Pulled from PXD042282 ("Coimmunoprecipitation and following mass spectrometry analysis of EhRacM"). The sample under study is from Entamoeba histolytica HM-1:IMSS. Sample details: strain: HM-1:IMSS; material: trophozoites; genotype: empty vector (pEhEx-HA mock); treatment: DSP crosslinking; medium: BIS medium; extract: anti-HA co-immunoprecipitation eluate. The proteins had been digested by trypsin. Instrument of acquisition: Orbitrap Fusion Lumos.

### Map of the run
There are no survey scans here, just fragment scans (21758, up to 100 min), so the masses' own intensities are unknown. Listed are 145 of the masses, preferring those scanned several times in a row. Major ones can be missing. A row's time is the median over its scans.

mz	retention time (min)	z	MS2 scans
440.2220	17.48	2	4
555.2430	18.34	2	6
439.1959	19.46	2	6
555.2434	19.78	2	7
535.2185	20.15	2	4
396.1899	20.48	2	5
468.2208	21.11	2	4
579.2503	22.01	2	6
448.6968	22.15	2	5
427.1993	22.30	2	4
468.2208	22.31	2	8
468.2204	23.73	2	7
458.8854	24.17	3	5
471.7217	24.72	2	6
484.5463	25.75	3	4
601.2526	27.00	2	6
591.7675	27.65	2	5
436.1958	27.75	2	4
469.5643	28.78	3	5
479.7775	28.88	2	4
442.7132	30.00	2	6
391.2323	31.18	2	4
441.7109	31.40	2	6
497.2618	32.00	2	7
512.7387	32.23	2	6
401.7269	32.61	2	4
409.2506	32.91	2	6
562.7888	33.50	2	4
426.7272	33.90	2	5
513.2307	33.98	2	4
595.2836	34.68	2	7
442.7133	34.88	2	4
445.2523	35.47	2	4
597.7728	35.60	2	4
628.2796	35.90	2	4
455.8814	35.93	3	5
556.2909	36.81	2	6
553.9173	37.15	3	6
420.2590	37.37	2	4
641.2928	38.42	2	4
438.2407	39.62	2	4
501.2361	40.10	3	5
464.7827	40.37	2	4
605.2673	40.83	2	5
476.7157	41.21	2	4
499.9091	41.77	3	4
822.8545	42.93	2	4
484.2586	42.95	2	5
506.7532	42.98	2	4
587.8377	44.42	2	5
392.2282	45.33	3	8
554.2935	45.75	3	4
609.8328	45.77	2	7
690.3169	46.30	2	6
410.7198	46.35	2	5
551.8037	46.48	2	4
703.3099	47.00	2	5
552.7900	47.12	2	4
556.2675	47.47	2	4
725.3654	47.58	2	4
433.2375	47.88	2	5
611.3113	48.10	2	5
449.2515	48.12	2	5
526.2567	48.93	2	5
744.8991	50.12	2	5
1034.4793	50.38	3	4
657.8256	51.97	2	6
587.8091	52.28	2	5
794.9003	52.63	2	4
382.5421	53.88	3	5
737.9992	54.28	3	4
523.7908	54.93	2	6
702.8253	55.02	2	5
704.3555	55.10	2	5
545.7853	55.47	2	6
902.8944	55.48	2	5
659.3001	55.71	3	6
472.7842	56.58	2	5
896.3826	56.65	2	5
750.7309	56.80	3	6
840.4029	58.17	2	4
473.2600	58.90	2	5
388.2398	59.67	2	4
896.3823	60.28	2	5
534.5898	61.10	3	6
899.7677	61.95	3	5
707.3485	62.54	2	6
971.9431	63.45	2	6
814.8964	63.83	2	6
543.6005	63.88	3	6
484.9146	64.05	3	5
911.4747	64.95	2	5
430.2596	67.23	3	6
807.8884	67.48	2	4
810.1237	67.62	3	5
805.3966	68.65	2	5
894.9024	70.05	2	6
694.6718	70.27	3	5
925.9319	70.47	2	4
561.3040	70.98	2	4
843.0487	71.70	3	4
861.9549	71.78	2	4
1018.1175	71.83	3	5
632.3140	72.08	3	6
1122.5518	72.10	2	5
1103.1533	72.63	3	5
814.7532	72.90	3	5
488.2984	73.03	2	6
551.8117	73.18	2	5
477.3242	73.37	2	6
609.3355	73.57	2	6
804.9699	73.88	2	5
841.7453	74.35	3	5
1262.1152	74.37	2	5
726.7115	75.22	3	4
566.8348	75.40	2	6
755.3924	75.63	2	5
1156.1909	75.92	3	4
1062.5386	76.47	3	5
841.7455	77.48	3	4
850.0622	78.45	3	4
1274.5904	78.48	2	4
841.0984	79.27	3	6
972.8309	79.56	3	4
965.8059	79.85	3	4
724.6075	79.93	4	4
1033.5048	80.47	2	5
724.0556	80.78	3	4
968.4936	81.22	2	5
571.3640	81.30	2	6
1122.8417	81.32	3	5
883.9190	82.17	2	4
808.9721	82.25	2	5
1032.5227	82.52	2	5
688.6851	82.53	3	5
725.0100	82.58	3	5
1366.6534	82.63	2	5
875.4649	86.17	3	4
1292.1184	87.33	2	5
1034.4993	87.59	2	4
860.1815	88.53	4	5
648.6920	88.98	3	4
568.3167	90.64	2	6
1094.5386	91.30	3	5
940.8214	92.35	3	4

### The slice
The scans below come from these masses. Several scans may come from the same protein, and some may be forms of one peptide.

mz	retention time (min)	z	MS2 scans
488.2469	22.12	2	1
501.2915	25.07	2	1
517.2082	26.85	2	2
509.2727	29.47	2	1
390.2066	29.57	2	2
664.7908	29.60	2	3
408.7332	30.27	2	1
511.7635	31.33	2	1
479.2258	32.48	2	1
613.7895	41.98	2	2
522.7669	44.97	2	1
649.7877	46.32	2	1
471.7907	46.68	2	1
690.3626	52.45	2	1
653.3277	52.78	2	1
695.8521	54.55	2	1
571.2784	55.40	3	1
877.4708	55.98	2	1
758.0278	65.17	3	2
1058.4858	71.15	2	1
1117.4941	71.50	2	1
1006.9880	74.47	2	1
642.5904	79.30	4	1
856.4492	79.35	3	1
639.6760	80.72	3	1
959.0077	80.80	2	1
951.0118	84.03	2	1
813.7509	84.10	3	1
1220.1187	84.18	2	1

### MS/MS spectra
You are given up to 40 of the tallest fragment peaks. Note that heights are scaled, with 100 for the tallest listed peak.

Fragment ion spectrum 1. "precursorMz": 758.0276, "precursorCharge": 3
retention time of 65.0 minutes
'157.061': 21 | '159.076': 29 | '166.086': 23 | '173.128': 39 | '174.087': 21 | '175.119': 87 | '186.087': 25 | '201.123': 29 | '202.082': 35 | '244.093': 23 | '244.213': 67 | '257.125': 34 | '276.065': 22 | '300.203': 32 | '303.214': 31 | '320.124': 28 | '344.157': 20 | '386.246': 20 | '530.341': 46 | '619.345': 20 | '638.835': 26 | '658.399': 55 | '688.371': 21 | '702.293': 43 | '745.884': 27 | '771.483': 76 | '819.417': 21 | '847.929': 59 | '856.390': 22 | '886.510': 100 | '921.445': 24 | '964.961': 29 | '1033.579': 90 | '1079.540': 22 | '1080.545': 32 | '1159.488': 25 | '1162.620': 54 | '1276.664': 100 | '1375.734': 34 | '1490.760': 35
Top candidate: AANSSM(+15.99)GFDVNEFDLQNIKR (near certain)
Interpreted peaks:
174.087 → int(NS-CO)
175.119 → y1
186.087 → int(AN)
202.082 → int(NS)
244.093 → int(NE)
257.125 → b3
303.214 → y2
320.124 → int(GFD)
344.157 → b4
386.246 → y6^2+
530.341 → y4
638.835 → y10^2+
658.399 → y5
688.371 → y11^2+
745.884 → y12^2+
771.483 → y6
819.417 → y13^2+
847.929 → y14^2+
886.510 → y7
921.445 → y15^2+
964.961 → y16^2+
1033.579 → y8
1162.620 → y9
1276.664 → y10
1375.734 → y11
1490.760 → y12

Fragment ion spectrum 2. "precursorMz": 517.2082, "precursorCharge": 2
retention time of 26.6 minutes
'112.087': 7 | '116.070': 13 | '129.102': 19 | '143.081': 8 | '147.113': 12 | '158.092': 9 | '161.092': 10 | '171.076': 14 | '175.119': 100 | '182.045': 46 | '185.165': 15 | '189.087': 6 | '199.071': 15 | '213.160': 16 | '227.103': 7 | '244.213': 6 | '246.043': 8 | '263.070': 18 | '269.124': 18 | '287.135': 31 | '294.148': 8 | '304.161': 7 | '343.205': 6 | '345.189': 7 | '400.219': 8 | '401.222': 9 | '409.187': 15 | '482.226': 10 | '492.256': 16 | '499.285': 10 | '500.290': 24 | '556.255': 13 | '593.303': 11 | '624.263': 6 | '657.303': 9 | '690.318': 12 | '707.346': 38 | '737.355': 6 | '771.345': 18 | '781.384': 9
Top candidate: DM(+15.99)NTFSM(+15.99)R (near certain)
Interpreted peaks:
112.087 → imm(R-NH3)
158.092 → y1-NH3
175.119 → y1
199.071 → b2-CH4SO
263.070 → b2
345.189 → y3-CH4SO
409.187 → y3
492.256 → y4-CH4SO
556.255 → y4
593.303 → y5-CH4SO
657.303 → y5
707.346 → y6-CH4SO
771.345 → y6

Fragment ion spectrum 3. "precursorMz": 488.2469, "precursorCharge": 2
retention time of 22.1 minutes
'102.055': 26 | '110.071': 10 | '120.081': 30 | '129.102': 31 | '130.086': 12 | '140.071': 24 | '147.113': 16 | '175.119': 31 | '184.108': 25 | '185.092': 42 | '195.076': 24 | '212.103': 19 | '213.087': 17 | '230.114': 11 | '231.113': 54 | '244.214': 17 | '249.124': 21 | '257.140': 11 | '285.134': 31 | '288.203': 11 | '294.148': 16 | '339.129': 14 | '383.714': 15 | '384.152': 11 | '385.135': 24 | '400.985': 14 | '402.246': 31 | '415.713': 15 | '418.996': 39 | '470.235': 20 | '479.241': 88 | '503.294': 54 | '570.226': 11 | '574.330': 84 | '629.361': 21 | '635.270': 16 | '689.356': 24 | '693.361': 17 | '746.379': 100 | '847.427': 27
Top candidate: QTGDATNLR (near certain)
Interpreted peaks:
175.119 → y1
212.103 → b2-H2O
213.087 → b2-NH3
230.114 → b2
288.203 → y2
384.152 → b4-H2O
385.135 → b4-NH3
402.246 → y3
479.241 → precursor-H2O^2+
503.294 → y4
574.330 → y5
689.356 → y6
746.379 → y7
847.427 → y8

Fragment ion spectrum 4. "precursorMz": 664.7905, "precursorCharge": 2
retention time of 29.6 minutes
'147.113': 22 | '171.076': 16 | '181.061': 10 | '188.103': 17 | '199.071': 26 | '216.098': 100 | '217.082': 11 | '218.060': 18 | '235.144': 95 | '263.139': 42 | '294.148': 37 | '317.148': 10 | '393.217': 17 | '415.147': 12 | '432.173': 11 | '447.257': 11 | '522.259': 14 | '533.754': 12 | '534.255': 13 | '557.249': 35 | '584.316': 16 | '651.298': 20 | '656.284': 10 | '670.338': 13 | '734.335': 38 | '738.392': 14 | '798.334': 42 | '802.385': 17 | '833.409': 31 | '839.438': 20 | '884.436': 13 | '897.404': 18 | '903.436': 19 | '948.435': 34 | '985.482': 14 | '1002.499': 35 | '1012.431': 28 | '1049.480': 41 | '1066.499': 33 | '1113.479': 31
Top candidate: TNTDVM(+15.99)EEVM(+15.99)K (near certain)
Interpreted peaks:
147.113 → y1
188.103 → a2
199.071 → b2-NH3
216.098 → b2
217.082 → int(TD)
294.148 → y2
317.148 → b3
393.217 → y3
415.147 → b4-NH3
432.173 → b4
522.259 → y4
557.249 → y9^2+
651.298 → y5
734.335 → y6-CH4SO
798.334 → y6
833.409 → y7-CH4SO
897.404 → y7
948.435 → y8-CH4SO
1012.431 → y8
1049.480 → y9-CH4SO
1113.479 → y9
Probable second peptide in the scan: YVYTAM(+15.99)HGVGSK [z=2] - b2 263.139, y5 447.257, y6 584.316, y8 802.385, y9 903.436, y10 1066.499

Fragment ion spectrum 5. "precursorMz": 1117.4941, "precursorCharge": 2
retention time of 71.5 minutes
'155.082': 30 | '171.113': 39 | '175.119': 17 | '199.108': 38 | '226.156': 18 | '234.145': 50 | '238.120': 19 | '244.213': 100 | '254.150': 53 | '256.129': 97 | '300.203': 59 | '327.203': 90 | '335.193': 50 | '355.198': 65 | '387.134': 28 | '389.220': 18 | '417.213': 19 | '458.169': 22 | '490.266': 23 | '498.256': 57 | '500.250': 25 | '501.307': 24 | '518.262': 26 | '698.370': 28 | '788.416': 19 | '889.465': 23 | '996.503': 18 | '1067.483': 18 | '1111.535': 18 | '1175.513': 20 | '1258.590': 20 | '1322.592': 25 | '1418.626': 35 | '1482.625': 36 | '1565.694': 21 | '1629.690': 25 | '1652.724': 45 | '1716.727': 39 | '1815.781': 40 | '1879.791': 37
Top candidate: TPGVYSFC(+57.02)FDNTM(+15.99)SLYTSK (near certain)
Interpreted peaks:
155.082 → int(PG)
171.113 → a2
199.108 → b2
234.145 → y2
238.120 → b3-H2O
254.150 → int(PGV)
256.129 → b3
327.203 → a4
335.193 → y3
355.198 → b4
417.213 → int(PGVY)
490.266 → a5
498.256 → y4
500.250 → b5-H2O
518.262 → b5
698.370 → y6
996.503 → y9-CH4SO
1258.590 → y11-CH4SO
1322.592 → y11
1418.626 → y12-CH4SO
1482.625 → y12
1565.694 → y13-CH4SO
1629.690 → y13
1652.724 → y14-CH4SO
1716.727 → y14
1815.781 → y15-CH4SO
1879.791 → y15

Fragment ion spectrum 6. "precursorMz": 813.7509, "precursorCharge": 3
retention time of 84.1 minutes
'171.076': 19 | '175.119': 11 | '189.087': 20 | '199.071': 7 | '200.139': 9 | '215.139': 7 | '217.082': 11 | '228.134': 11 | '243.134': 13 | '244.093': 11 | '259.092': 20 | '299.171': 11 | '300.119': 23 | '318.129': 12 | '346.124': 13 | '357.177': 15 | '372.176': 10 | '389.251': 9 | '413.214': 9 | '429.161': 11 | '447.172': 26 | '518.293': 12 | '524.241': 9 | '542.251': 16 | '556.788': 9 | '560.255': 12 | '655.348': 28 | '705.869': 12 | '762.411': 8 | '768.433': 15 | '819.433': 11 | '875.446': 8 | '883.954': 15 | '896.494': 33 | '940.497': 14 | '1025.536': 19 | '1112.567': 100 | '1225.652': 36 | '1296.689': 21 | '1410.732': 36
Top candidate: TSEELLENINAISEGALHETLR (near certain)
Interpreted peaks:
171.076 → b2-H2O
175.119 → y1
189.087 → b2
199.071 → int(SE-H2O)
200.139 → int(NI-CO)
215.139 → int(TL)
217.082 → int(SE)
228.134 → int(NI)
243.134 → int(EL)
244.093 → int(EN)
259.092 → int(EE)
299.171 → int(INA)
300.119 → b3-H2O
318.129 → b3
346.124 → int(SEE)
357.177 → int(LEN)
372.176 → int(EEL)
389.251 → y3
413.214 → int(NINA)
429.161 → b4-H2O
447.172 → b4
518.293 → y4
556.788 → y10^2+
560.255 → b5
655.348 → y5
705.869 → y13^2+
762.411 → y14^2+
768.433 → y6
819.433 → y15^2+
875.446 → y16-NH3^2+
883.954 → y16^2+
896.494 → y8
940.497 → y17^2+
1025.536 → y9
1112.567 → y10
1225.652 → y11
1296.689 → y12
1410.732 → y13

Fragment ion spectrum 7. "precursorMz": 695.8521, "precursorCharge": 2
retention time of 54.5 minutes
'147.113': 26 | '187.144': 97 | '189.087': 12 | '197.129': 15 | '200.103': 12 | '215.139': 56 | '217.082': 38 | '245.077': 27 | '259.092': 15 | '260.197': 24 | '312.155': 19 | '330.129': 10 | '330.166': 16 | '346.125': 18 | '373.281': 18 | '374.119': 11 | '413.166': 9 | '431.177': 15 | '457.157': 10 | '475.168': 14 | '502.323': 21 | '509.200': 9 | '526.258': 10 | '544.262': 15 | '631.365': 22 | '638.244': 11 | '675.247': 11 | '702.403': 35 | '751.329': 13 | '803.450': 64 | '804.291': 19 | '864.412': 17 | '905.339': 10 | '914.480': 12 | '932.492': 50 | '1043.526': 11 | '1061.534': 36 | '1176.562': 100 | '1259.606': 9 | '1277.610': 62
Top candidate: ITDEETAEEIIK (near certain)
Interpreted peaks:
147.113 → y1
187.144 → a2
189.087 → int(TD-CO)
197.129 → b2-H2O
215.139 → b2
217.082 → int(TD)
245.077 → int(DE)
259.092 → int(EE)
260.197 → y2
312.155 → b3-H2O
330.129 → int(AEE)
330.166 → b3
346.125 → int(TDE)
373.281 → y3
374.119 → int(DEE)
431.177 → int(EETA)
475.168 → int(TDEE)
502.323 → y4
631.365 → y5
702.403 → y6
803.450 → y7
914.480 → y8-H2O
932.492 → y8
1043.526 → y9-H2O
1061.534 → y9
1176.562 → y10
1259.606 → y11-H2O
1277.610 → y11

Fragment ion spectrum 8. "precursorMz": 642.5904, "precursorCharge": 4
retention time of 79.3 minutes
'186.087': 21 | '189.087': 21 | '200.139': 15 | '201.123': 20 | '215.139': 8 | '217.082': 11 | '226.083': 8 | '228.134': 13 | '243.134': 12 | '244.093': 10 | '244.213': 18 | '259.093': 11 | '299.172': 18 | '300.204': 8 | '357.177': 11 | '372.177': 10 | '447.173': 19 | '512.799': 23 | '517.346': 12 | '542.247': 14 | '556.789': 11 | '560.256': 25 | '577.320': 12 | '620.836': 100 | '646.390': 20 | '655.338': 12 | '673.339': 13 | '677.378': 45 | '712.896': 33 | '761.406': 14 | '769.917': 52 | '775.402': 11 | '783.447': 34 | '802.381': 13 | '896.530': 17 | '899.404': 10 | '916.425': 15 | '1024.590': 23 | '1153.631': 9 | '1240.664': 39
Against scan 6, this peptide measures about 128.10 Da heavier. Recurring here: that scan's b2, b4 and b5. Shifted by that mass: scan 6's y3 to 517.346 (y4 here), y4 to 646.390 (y5 here), y5 to 783.447 (y6 here), y6 to 896.530 (y7 here), y8 to 1024.590 (y9 here).
Top candidate: TSEELLENINAISEGALHETLRK (near certain)
Interpreted peaks:
186.087 → int(NA)
189.087 → b2
200.139 → y3-NH3^2+
201.123 → int(IS)
215.139 → int(TL)
217.082 → int(SE)
226.083 → int(EN-H2O)
228.134 → int(NI)
243.134 → int(EL)
244.093 → int(EN)
259.093 → int(EE)
299.172 → int(INA)
357.177 → int(LEN)
372.177 → int(EEL)
447.173 → b4
512.799 → y9^2+
517.346 → y4
542.247 → b5-H2O
560.256 → b5
577.320 → y10^2+
620.836 → y11^2+
646.390 → y5
673.339 → b6
677.378 → y12^2+
712.896 → y13^2+
761.406 → y14-NH3^2+
769.917 → y14^2+
783.447 → y6
802.381 → b7
896.530 → y7
899.404 → b8-NH3
916.425 → b8
1024.590 → y9
1153.631 → y10
1240.664 → y11

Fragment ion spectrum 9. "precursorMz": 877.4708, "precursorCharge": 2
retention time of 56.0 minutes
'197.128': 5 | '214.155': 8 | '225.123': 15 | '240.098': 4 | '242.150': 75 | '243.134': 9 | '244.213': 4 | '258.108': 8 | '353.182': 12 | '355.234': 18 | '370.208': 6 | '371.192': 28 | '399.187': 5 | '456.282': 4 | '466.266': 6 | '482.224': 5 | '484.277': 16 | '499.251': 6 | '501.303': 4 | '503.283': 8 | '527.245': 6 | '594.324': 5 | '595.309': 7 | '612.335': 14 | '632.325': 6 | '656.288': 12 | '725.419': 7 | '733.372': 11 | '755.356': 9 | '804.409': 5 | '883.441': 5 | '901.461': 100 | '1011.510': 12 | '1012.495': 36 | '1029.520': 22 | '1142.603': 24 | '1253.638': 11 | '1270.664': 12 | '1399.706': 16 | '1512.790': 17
Top candidate: LQLEQIQPATEQEVK (near certain)
Interpreted peaks:
214.155 → a2
225.123 → b2-NH3
240.098 → int(EQ-H2O)
242.150 → b2
243.134 → int(LE)
258.108 → int(EQ)
353.182 → int(QLE-H2O)
355.234 → b3
370.208 → int(QIQ)
371.192 → int(QLE)
399.187 → int(PATE)
456.282 → a4
466.266 → b4-H2O
484.277 → b4
499.251 → int(QLEQ)
503.283 → y4
527.245 → int(PATEQ)
594.324 → b5-H2O
595.309 → b5-NH3
612.335 → b5
632.325 → y5
656.288 → int(PATEQE)
725.419 → b6
733.372 → y6
804.409 → y7
901.461 → y8
1011.510 → y9-H2O
1012.495 → y9-NH3
1029.520 → y9
1142.603 → y10
1253.638 → y11-NH3
1270.664 → y11
1399.706 → y12
1512.790 → y13

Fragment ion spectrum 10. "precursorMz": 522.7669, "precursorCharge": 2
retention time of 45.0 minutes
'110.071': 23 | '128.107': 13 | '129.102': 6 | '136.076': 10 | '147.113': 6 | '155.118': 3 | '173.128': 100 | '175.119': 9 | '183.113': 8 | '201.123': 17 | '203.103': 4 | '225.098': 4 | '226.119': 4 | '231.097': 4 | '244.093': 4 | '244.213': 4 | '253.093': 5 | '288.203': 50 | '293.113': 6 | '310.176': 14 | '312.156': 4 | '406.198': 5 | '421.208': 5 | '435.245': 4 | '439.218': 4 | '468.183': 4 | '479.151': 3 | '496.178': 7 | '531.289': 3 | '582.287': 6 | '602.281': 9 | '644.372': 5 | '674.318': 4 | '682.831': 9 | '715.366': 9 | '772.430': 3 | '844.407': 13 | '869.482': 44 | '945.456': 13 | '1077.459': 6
Top candidate: VTELYEYK (near certain)
Interpreted peaks:
129.102 → y1-H2O
136.076 → imm(Y)
147.113 → y1
173.128 → a2
183.113 → b2-H2O
201.123 → b2
203.103 → int(TE-CO)
231.097 → int(TE)
293.113 → int(YE)
310.176 → y2
312.156 → b3-H2O
406.198 → int(ELY)
421.208 → y3-H2O
439.218 → y3
602.281 → y4
715.366 → y5
844.407 → y6
945.456 → y7
Probable second peptide in the scan: SLNEDHPQLQDIR [z=3] - y1 175.119, y2 288.203, y4 531.289, y5 644.372, y6 772.430, y7 869.482

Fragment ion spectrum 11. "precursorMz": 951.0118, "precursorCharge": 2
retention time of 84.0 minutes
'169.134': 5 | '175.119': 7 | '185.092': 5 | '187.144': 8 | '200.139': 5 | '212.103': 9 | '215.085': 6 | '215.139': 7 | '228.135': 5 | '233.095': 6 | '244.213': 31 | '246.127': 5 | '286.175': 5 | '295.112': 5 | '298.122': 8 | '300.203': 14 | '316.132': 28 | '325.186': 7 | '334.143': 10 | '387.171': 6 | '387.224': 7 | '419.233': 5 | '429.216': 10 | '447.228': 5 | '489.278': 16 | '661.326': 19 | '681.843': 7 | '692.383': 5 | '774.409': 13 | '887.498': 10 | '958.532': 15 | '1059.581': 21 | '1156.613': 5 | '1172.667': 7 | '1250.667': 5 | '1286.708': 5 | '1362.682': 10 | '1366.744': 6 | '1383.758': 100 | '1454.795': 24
Top candidate: MTTIAPNLTALIGDSVGAR (near certain)
Interpreted peaks:
175.119 → y1
187.144 → int(TI-CO)
200.139 → int(NL-CO)
212.103 → int(PN)
215.085 → b2-H2O
215.139 → int(TI)
228.135 → int(NL)
233.095 → b2
286.175 → int(TIA)
316.132 → b3-H2O
325.186 → int(PNL)
334.143 → b3
387.224 → int(TTIA)
419.233 → a4
429.216 → b4-H2O
447.228 → b4
489.278 → y5
661.326 → y7
692.383 → y14^2+
774.409 → y8
887.498 → y9
958.532 → y10
1059.581 → y11
1172.667 → y12
1286.708 → y13
1366.744 → y14-NH3
1383.758 → y14
1454.795 → y15

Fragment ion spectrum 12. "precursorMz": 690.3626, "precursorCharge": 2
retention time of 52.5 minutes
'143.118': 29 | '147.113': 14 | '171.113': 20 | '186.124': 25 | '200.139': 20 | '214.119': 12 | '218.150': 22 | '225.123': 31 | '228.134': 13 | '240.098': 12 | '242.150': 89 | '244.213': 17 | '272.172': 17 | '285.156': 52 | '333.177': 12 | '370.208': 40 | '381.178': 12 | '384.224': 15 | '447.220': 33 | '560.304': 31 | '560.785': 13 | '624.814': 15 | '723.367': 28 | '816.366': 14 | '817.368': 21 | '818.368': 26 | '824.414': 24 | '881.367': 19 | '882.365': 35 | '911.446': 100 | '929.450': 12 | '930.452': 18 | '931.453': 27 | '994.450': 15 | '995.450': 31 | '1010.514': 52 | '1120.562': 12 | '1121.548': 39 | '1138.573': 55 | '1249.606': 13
Top candidate: LQQVSTYLNDAK (near certain)
Interpreted peaks:
147.113 → y1
200.139 → y2-H2O
218.150 → y2
225.123 → b2-NH3
228.134 → int(QV)
242.150 → b2
333.177 → y3
370.208 → b3
447.220 → y4
560.304 → y5
560.785 → y10-H2O^2+
624.814 → y11-H2O^2+
723.367 → y6
824.414 → y7
911.446 → y8
1010.514 → y9
1120.562 → y10-H2O
1121.548 → y10-NH3
1138.573 → y10
1249.606 → y11-NH3

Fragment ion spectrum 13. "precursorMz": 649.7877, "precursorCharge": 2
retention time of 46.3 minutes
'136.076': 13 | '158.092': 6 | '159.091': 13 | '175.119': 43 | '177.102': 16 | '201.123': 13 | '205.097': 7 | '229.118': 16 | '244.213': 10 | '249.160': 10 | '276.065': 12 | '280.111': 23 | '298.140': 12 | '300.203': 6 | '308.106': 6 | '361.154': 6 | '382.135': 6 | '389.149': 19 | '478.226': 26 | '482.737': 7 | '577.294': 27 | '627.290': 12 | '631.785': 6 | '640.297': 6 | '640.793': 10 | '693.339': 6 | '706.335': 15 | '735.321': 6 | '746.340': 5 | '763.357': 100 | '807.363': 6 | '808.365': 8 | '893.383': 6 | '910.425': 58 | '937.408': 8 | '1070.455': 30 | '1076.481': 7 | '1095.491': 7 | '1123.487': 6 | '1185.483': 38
Top candidate: IDC(+57.02)FGEVSTDR (near certain)
Interpreted peaks:
158.092 → y1-NH3
175.119 → y1
177.102 → int(FG-CO)
201.123 → a2
205.097 → int(FG)
229.118 → b2
276.065 → int(DC(+57.02))
280.111 → int(C(+57.02)F-CO)
308.106 → int(C(+57.02)F)
361.154 → a3
389.149 → b3
478.226 → y4
577.294 → y5
706.335 → y6
763.357 → y7
910.425 → y8
1070.455 → y9
1185.483 → y10

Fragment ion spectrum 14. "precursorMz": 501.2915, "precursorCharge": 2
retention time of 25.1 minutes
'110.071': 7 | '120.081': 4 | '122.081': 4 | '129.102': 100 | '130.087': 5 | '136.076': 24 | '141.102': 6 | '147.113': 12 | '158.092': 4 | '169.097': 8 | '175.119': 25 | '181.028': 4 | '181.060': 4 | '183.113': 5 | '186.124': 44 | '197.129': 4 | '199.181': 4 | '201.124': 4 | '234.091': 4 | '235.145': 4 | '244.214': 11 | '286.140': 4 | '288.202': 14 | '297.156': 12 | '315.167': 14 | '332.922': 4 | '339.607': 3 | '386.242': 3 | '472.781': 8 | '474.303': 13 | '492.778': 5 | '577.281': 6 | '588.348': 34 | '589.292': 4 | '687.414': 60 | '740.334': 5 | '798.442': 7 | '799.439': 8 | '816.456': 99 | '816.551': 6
Top candidate: GKEVNSVIR (near certain)
Interpreted peaks:
158.092 → y1-NH3
169.097 → b2-NH3
175.119 → y1
186.124 → b2
288.202 → y2
297.156 → b3-H2O
315.167 → b3
472.781 → y8^2+
474.303 → y4
492.778 → precursor-NH3^2+
588.348 → y5
687.414 → y6
798.442 → y7-H2O
816.456 → y7

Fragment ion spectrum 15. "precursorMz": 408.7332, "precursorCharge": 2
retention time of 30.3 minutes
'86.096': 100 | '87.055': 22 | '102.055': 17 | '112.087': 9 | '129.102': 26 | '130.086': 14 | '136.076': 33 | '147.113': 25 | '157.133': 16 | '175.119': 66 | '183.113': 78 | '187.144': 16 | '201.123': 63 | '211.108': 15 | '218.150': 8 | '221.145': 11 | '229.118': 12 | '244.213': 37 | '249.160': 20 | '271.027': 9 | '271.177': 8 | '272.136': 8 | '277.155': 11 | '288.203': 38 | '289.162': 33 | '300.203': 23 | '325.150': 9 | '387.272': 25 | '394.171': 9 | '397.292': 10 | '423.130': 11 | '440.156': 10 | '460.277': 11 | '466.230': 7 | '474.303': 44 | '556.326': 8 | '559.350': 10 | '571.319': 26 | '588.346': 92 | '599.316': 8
Against scan 14, the neutral mass is about 185.12 Da lighter. The peaks in common include scan 14's y1, y2, y4 and y5.
Top candidate: EVNSVIR (near certain)
Interpreted peaks:
86.096 → imm(L/I)
87.055 → imm(N)
102.055 → a1
112.087 → imm(R-NH3)
175.119 → y1
201.123 → a2
211.108 → b2-H2O
229.118 → b2
271.177 → y2-NH3
288.203 → y2
325.150 → b3-H2O
387.272 → y3
474.303 → y4
571.319 → y5-NH3
588.346 → y5

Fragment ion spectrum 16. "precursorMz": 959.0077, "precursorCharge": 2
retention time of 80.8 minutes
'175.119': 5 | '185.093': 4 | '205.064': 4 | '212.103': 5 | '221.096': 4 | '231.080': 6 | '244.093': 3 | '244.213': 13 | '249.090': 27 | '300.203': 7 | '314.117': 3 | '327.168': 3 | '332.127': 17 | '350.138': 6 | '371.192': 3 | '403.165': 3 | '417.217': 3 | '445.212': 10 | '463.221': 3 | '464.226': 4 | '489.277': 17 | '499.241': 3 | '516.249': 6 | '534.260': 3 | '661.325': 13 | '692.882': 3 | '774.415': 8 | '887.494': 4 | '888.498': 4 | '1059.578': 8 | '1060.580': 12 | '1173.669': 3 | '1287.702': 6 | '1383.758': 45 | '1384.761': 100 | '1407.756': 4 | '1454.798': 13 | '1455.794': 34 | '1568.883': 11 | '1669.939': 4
Relative to scan 11, this peptide measures about 15.99 Da heavier. The peaks in common include scan 11's y1, y5, y7, y8, y9, y11, y14 and y15. Moved by the same mass: scan 11's b2 to 249.090, b3 to 350.138, b4 to 463.221.
Top candidate: M(+15.99)TTIAPNLTALIGDSVGAR (near certain)
Interpreted peaks:
175.119 → y1
185.093 → b2-CH4SO
212.103 → int(PN)
221.096 → a2
231.080 → b2-H2O
249.090 → b2
332.127 → b3-H2O
350.138 → b3
445.212 → b4-H2O
463.221 → b4
489.277 → y5
516.249 → b5-H2O
534.260 → b5
661.325 → y7
774.415 → y8
887.494 → y9
1059.578 → y11
1383.758 → y14
1454.798 → y15

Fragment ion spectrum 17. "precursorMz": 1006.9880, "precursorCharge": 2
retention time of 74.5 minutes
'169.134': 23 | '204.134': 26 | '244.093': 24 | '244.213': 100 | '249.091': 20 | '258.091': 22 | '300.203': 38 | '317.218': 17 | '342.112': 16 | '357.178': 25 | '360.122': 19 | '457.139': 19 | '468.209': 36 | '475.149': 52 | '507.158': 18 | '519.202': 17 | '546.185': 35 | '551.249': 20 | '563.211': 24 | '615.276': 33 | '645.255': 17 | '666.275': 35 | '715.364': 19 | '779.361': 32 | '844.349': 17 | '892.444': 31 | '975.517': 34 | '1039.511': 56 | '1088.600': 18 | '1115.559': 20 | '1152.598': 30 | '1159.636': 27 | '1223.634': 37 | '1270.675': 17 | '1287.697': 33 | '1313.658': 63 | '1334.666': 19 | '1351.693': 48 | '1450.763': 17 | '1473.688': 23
Top candidate: QDTM(+15.99)AVQAIFLLDQM(+15.99)EK (near certain)
Interpreted peaks:
244.093 → b2
249.091 → int(TM(+15.99))
357.178 → int(LDQ)
475.149 → b4-NH3
546.185 → b5-NH3
551.249 → y4
563.211 → b5
645.255 → b6-NH3
666.275 → y5
715.364 → y6-CH4SO
779.361 → y6
844.349 → b8-NH3
892.444 → y7
975.517 → y8-CH4SO
1039.511 → y8
1088.600 → y9-CH4SO
1152.598 → y9
1159.636 → y10-CH4SO
1223.634 → y10
1287.697 → y11-CH4SO
1334.666 → y11-NH3
1351.693 → y11
1450.763 → y12

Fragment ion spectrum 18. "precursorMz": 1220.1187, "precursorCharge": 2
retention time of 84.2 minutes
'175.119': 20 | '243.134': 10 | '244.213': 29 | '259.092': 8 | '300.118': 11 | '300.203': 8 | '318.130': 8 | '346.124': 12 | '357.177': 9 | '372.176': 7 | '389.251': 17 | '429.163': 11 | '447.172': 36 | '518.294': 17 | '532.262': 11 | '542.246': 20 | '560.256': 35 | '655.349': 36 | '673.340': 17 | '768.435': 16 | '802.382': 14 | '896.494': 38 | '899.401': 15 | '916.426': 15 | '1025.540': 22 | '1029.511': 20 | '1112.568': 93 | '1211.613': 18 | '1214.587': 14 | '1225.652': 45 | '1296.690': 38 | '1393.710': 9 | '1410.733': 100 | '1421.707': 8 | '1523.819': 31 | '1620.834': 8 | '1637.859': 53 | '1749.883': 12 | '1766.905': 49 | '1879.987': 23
Same neutral mass as scan 6, at another charge and at about the same time. Recurring here: that scan's y5, y6, y8, y9, y10, y11, y12 and y13.
Top candidate: TSEELLENINAISEGALHETLR (near certain)
Interpreted peaks:
175.119 → y1
243.134 → int(EL)
259.092 → int(EE)
300.118 → b3-H2O
318.130 → b3
346.124 → int(SEE)
357.177 → int(LEN)
372.176 → int(EEL)
389.251 → y3
429.163 → b4-H2O
447.172 → b4
518.294 → y4
532.262 → a5
542.246 → b5-H2O
560.256 → b5
655.349 → y5
673.340 → b6
768.435 → y6
802.382 → b7
896.494 → y8
899.401 → b8-NH3
916.426 → b8
1025.540 → y9
1029.511 → b9
1112.568 → y10
1211.613 → precursor-NH3^2+
1214.587 → b11
1225.652 → y11
1296.690 → y12
1393.710 → y13-NH3
1410.733 → y13
1523.819 → y14
1620.834 → y15-NH3
1637.859 → y15
1749.883 → y16-NH3
1766.905 → y16
1879.987 → y17

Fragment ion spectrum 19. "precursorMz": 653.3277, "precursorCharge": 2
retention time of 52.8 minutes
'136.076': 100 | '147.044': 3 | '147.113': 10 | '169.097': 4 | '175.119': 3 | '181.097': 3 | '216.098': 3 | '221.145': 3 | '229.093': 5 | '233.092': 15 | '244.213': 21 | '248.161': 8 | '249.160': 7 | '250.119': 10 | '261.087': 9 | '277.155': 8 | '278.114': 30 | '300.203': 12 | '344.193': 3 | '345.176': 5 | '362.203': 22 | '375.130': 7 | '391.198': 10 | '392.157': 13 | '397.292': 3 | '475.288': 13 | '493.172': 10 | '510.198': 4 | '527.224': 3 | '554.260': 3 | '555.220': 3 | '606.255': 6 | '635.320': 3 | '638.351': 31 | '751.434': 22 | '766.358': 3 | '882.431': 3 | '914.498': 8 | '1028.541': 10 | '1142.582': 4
Top candidate: YNNYIYINTK (near certain)
Interpreted peaks:
136.076 → imm(Y)
147.113 → y1
216.098 → int(NT)
229.093 → int(NN)
248.161 → y2
249.160 → int(YI-CO)
250.119 → a2
261.087 → b2-NH3
277.155 → int(YI)
278.114 → b2
344.193 → y3-H2O
345.176 → y3-NH3
362.203 → y3
375.130 → b3-NH3
391.198 → int(NYI)
392.157 → b3
475.288 → y4
527.224 → a4
554.260 → int(NYIY)
555.220 → b4
638.351 → y5
751.434 → y6
914.498 → y7
1028.541 → y8
1142.582 → y9

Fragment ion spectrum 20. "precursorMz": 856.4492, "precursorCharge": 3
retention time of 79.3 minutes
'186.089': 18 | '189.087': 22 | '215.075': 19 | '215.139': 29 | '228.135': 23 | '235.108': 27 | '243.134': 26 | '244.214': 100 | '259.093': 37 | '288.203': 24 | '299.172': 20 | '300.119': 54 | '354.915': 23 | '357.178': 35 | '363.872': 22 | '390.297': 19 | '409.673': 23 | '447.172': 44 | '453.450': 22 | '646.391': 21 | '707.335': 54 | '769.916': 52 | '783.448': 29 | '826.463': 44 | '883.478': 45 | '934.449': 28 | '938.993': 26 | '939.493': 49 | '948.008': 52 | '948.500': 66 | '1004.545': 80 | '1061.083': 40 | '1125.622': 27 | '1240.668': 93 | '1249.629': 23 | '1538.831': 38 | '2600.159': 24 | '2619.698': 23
The same neutral mass as scan 8, at another charge and at about the same time. The peaks in common include scan 8's b2, b4, y5, y6, y11 and y14^2+.
Top candidate: TSEELLENINAISEGALHETLRK (near certain)
Interpreted peaks:
186.089 → int(NA)
189.087 → b2
215.139 → int(TL)
228.135 → int(NI)
243.134 → int(EL)
259.093 → int(EE)
299.172 → int(INA)
300.119 → b3-H2O
357.178 → int(LEN)
447.172 → b4
646.391 → y5
769.916 → y14^2+
783.448 → y6
826.463 → y15^2+
883.478 → y16^2+
938.993 → y17-H2O^2+
939.493 → y17-NH3^2+
948.008 → y17^2+
1004.545 → y18^2+
1061.083 → y19^2+
1125.622 → y20^2+
1240.668 → y11
1538.831 → y14

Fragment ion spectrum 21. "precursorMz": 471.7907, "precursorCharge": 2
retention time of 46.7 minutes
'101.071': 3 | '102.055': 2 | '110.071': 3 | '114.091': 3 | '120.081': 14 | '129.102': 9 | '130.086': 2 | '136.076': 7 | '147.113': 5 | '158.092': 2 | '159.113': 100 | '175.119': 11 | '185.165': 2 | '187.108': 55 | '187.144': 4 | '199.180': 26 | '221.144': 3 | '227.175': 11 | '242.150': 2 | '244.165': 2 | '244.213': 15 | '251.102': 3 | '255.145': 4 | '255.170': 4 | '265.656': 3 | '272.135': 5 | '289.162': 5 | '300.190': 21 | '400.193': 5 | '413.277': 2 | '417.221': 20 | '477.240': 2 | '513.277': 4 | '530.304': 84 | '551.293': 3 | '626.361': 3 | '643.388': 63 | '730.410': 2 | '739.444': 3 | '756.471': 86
Top candidate: SVLIIQNR (near certain)
Interpreted peaks:
101.071 → imm(Q)
158.092 → y1-NH3
159.113 → a2
175.119 → y1
187.108 → b2
199.180 → int(LI-CO)
227.175 → int(LI)
242.150 → int(IQ)
265.656 → y4^2+
272.135 → y2-NH3
289.162 → y2
300.190 → b3
400.193 → y3-NH3
413.277 → b4
417.221 → y3
513.277 → y4-NH3
530.304 → y4
626.361 → y5-NH3
643.388 → y5
739.444 → y6-NH3
756.471 → y6

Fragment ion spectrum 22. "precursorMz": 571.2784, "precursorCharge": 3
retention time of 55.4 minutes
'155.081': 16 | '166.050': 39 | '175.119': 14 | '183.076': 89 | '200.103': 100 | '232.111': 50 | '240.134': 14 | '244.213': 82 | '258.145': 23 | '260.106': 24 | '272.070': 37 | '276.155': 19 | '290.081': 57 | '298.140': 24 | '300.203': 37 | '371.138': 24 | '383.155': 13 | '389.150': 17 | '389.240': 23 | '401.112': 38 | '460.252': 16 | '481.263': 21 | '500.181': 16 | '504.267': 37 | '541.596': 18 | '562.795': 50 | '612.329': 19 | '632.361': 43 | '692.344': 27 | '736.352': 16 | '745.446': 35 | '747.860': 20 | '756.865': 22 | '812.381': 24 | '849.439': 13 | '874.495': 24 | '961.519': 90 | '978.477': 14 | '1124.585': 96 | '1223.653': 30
Top candidate: AQEC(+57.02)VYSEIKDIEK (near certain)
Interpreted peaks:
183.076 → b2-NH3
200.103 → b2
232.111 → int(C(+57.02)V-CO)
258.145 → y2-H2O
260.106 → int(C(+57.02)V)
272.070 → int(EC(+57.02)-H2O)
276.155 → y2
290.081 → int(EC(+57.02))
371.138 → int(EC(+57.02)V-H2O)
389.150 → int(EC(+57.02)V)
389.240 → y3
481.263 → y8^2+
504.267 → y4
562.795 → y9^2+
612.329 → y10^2+
632.361 → y5
692.344 → y11^2+
745.446 → y6
747.860 → y12-H2O^2+
756.865 → y12^2+
812.381 → y13-NH3^2+
874.495 → y7
961.519 → y8
1124.585 → y9
1223.653 → y10

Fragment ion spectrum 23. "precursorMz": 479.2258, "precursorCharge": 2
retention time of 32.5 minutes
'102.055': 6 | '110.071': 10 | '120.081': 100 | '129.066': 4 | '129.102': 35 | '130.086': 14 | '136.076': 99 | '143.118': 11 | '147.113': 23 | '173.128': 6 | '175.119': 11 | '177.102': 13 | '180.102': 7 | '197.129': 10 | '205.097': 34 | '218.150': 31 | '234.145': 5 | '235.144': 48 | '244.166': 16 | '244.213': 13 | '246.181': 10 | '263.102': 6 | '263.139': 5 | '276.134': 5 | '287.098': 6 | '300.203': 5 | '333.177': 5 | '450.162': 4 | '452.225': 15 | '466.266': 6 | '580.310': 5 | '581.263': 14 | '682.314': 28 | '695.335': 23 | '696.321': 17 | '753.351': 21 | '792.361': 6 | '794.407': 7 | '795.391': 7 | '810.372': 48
Top candidate: FGATEYNR (near certain)
Interpreted peaks:
102.055 → imm(E)
120.081 → imm(F)
129.066 → int(GA)
136.076 → imm(Y)
175.119 → y1
177.102 → a2
205.097 → b2
276.134 → b3
452.225 → y3
581.263 → y4
682.314 → y5
753.351 → y6
792.361 → y7-H2O
810.372 → y7

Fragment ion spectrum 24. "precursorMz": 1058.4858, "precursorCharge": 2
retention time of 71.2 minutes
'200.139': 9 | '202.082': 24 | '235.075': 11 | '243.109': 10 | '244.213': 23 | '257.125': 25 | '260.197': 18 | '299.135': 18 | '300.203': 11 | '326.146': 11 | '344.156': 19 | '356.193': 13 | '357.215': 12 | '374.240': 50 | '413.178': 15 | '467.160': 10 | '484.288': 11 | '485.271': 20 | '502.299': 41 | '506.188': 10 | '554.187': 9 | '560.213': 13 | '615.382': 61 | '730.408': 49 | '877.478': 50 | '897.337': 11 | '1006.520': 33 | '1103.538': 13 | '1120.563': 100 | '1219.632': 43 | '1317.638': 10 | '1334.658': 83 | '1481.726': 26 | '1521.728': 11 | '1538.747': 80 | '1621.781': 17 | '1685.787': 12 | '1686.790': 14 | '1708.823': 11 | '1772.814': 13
Compared with scan 1, this peptide measures about 156.10 Da lighter. Shared peaks include that scan's b3 and b4. Moved by the same mass: that scan's y4 to 374.240 (y3 here), y5 to 502.299 (y4 here), y6 to 615.382 (y5 here), y7 to 730.408 (y6 here), y8 to 877.478 (y7 here).
Top candidate: AANSSM(+15.99)GFDVNEFDLQNIK (near certain)
Interpreted peaks:
202.082 → int(NS)
235.075 → int(SM(+15.99))
243.109 → int(QN)
257.125 → b3
260.197 → y2
326.146 → b4-H2O
344.156 → b4
356.193 → int(LQN)
357.215 → y3-NH3
374.240 → y3
413.178 → b5-H2O
467.160 → int(M(+15.99)GFD)
484.288 → y4-H2O
485.271 → y4-NH3
502.299 → y4
506.188 → int(NEFD)
560.213 → b6-H2O
615.382 → y5
730.408 → y6
877.478 → y7
897.337 → b9
1006.520 → y8
1103.538 → y9-NH3
1120.563 → y9
1219.632 → y10
1317.638 → y11-NH3
1334.658 → y11
1481.726 → y12
1521.728 → y13-NH3
1538.747 → y13
1621.781 → y14-CH4SO
1685.787 → y14
1686.790 → y14 13C
1708.823 → y15-CH4SO
1772.814 → y15

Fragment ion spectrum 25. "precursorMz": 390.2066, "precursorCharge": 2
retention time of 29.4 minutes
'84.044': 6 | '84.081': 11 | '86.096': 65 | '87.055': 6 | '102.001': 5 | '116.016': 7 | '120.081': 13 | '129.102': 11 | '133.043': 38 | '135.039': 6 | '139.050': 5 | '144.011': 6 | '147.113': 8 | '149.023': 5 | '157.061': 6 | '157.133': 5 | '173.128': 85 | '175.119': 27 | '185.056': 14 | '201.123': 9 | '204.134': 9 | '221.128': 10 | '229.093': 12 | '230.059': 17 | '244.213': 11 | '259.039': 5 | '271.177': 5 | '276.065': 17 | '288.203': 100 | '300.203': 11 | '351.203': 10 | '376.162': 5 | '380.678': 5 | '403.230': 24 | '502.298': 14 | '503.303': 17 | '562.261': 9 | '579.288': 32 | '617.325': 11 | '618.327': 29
Top candidate: SINNFGK (very likely)
Interpreted peaks:
84.081 → imm(K-NH3)
86.096 → imm(L/I)
87.055 → imm(N)
120.081 → imm(F)
129.102 → y1-H2O
147.113 → y1
173.128 → a2
201.123 → b2
204.134 → y2
351.203 → y3
376.162 → int(NNF)
562.261 → y5-NH3
579.288 → y5

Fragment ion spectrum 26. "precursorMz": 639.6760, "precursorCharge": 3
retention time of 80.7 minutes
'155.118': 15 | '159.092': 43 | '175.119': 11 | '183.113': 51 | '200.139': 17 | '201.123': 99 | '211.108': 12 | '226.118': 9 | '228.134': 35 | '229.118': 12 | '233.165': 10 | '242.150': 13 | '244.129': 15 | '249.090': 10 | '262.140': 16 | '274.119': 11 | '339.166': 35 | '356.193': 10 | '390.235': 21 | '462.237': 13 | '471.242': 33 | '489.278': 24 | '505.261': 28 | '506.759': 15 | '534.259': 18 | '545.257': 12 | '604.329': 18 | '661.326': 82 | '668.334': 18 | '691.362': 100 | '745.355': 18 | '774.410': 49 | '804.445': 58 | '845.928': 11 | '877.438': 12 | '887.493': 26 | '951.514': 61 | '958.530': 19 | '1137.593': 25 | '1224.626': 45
The same neutral mass as scan 16, at another charge and at about the same time. Recurring here: that scan's b2, b5, y1, y5, y7, y8 and y9.
Top candidate: M(+15.99)TTIAPNLTALIGDSVGAR (near certain)
Interpreted peaks:
175.119 → y1
226.118 → int(SVG-H2O)
228.134 → int(VGA)
244.129 → int(SVG)
249.090 → b2
489.278 → y5
534.259 → b5
661.326 → y7
745.355 → b7
774.410 → y8
887.493 → y9
958.530 → y10

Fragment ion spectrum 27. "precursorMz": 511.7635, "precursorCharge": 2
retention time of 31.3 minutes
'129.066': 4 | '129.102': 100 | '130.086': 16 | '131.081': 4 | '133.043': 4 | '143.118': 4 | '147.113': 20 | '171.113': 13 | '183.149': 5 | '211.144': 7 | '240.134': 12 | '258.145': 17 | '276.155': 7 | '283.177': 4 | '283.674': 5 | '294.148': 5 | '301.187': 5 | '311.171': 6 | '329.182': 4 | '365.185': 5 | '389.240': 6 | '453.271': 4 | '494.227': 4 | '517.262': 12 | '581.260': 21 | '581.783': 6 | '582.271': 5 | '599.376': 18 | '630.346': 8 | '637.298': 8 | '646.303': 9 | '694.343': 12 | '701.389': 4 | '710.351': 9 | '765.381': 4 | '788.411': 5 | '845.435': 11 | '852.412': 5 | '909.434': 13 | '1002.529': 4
Top candidate: LGSAISEAM(+15.99)K (near certain)
Interpreted peaks:
129.102 → y1-H2O
130.086 → y1-NH3
143.118 → a2
147.113 → y1
171.113 → b2
240.134 → b3-H2O
258.145 → b3
294.148 → y2
301.187 → a4
311.171 → b4-H2O
329.182 → b4
365.185 → y3
494.227 → y4
517.262 → y5-CH4SO
581.260 → y5
630.346 → y6-CH4SO
694.343 → y6
765.381 → y7
788.411 → y8-CH4SO
845.435 → y9-CH4SO
852.412 → y8
909.434 → y9

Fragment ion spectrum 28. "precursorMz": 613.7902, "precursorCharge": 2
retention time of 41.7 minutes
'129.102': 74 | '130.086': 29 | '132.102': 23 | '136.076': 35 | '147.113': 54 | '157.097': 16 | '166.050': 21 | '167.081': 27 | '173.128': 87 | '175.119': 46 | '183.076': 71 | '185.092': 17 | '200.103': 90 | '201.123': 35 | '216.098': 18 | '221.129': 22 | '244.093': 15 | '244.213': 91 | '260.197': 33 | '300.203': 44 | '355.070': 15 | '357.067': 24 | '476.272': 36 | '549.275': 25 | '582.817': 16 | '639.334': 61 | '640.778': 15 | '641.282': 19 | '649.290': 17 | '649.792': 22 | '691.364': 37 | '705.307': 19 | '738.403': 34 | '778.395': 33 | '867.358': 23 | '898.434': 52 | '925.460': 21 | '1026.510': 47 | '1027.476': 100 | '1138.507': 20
Against scan 22, the neutral mass is about 485.25 Da lighter. The peaks in common include scan 22's b2. Moved by the same mass: scan 22's y5 to 147.113 (y1 here), y6 to 260.197 (y2 here), y8 to 476.272 (y4 here), y9 to 639.334 (y5 here), y10 to 738.403 (y6 here).
Top candidate: AQEC(+57.02)VYSEIK (near certain)
Interpreted peaks:
129.102 → y1-H2O
130.086 → y1-NH3
136.076 → imm(Y)
147.113 → y1
183.076 → b2-NH3
200.103 → b2
260.197 → y2
476.272 → y4
639.334 → y5
738.403 → y6
898.434 → y7
1027.476 → y8
1138.507 → y9-NH3
Probable second peptide in the scan: TVTFSPSSSSVK [z=2] - b2 201.123, y7 691.364, y8 778.395, y9 925.460, y10 1026.510

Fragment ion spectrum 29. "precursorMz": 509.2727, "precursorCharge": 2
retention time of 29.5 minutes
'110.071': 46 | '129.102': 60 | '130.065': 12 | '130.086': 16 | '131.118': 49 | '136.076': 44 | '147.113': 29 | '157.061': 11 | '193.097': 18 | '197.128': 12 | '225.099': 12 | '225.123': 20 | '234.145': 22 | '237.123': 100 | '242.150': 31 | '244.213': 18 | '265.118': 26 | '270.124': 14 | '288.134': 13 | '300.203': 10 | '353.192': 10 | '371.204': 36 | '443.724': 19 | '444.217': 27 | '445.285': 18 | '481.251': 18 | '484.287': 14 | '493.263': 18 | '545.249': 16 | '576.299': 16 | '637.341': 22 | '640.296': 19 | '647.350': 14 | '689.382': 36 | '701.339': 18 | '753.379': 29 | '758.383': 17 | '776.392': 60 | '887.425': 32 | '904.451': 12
Top candidate: LQEYLHSK (near certain)
Interpreted peaks:
110.071 → imm(H)
129.102 → y1-H2O
130.086 → y1-NH3
136.076 → imm(Y)
147.113 → y1
225.099 → int(HS)
225.123 → b2-NH3
234.145 → y2
242.150 → b2
353.192 → y3-H2O
371.204 → y3
443.724 → y7-H2O^2+
444.217 → y7-NH3^2+
484.287 → y4
758.383 → y6-H2O
776.392 → y6
887.425 → y7-NH3
904.451 → y7

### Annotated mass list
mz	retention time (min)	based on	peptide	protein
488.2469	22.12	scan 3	QTGDATNLR	GOLD domain-containing protein (A0A8U0WP28)
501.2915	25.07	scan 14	GKEVNSVIR	Nucleolar protein 56 (C4M5N2)
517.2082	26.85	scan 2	DM(+15.99)NTFSM(+15.99)R	Nucleolar protein 56 (C4M5N2)
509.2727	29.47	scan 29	LQEYLHSK	Nucleolar protein 56 (C4M5N2)
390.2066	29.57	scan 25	SINNFGK	Nucleolar protein 56 (C4M5N2)
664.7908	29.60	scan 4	TNTDVM(+15.99)EEVM(+15.99)K	Nucleolar protein 56 (C4M5N2)
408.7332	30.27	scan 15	EVNSVIR	Nucleolar protein 56 (C4M5N2)
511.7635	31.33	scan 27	LGSAISEAM(+15.99)K	Nucleolar protein 56 (C4M5N2)
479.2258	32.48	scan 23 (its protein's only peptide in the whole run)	FGATEYNR	GTP-binding protein EhRabX36, putative (A0A8U0WP10) (rests on one peptide)
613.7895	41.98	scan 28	AQEC(+57.02)VYSEIK	GOLD domain-containing protein (A0A8U0WP28)
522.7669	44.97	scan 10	VTELYEYK	Nucleolar protein 56 (C4M5N2)
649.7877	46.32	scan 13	IDC(+57.02)FGEVSTDR	Nucleolar protein 56 (C4M5N2)
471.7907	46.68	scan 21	SVLIIQNR	Nucleolar protein 56 (C4M5N2)
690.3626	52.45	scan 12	LQQVSTYLNDAK	GOLD domain-containing protein (A0A8U0WP28)
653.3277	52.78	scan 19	YNNYIYINTK	GOLD domain-containing protein (A0A8U0WP28)
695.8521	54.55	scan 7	ITDEETAEEIIK	Nucleolar protein 56 (C4M5N2)
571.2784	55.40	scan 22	AQEC(+57.02)VYSEIKDIEK	GOLD domain-containing protein (A0A8U0WP28)
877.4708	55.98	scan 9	LQLEQIQPATEQEVK	GOLD domain-containing protein (A0A8U0WP28)
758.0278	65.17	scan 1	AANSSM(+15.99)GFDVNEFDLQNIKR	Nucleolar protein 56 (C4M5N2)
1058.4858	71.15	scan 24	AANSSM(+15.99)GFDVNEFDLQNIK	Nucleolar protein 56 (C4M5N2)
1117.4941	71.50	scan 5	TPGVYSFC(+57.02)FDNTM(+15.99)SLYTSK	GOLD domain-containing protein (A0A8U0WP28)
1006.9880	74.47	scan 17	QDTM(+15.99)AVQAIFLLDQM(+15.99)EK	Nucleolar protein 56 (C4M5N2)
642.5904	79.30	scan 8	TSEELLENINAISEGALHETLRK	Nucleolar protein 56 (C4M5N2)
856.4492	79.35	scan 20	TSEELLENINAISEGALHETLRK	Nucleolar protein 56 (C4M5N2)
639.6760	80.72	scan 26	M(+15.99)TTIAPNLTALIGDSVGAR	Nucleolar protein 56 (C4M5N2)
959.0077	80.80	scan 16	M(+15.99)TTIAPNLTALIGDSVGAR	Nucleolar protein 56 (C4M5N2)
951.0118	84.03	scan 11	MTTIAPNLTALIGDSVGAR	Nucleolar protein 56 (C4M5N2)
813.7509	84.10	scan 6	TSEELLENINAISEGALHETLR	Nucleolar protein 56 (C4M5N2)
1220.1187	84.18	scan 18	TSEELLENINAISEGALHETLR	Nucleolar protein 56 (C4M5N2)

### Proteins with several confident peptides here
- Scans 1, 2, 4, 6, 7, 8, 10, 11, 13, 14, 15, 16, 17, 18, 20, 21, 24, 25, 26, 27 and 29: 17 peptides of Nucleolar protein 56 (EHI_122740, C4M5N2). These scans cover residues 33-39, 54-76, 94-103, 109-117, 158-182, 208-215, 229-260, 265-272, 275-301, 376-386 and 410-420 of its 453 residues.
- Scans 3, 5, 9, 12, 19, 22 and 28: 7 peptides of GOLD domain-containing protein (EHI_038590, A0A8U0WP28). These scans cover residues 24-37, 74-102, 108-122, 128-139 and 154-162 of its 193 residues.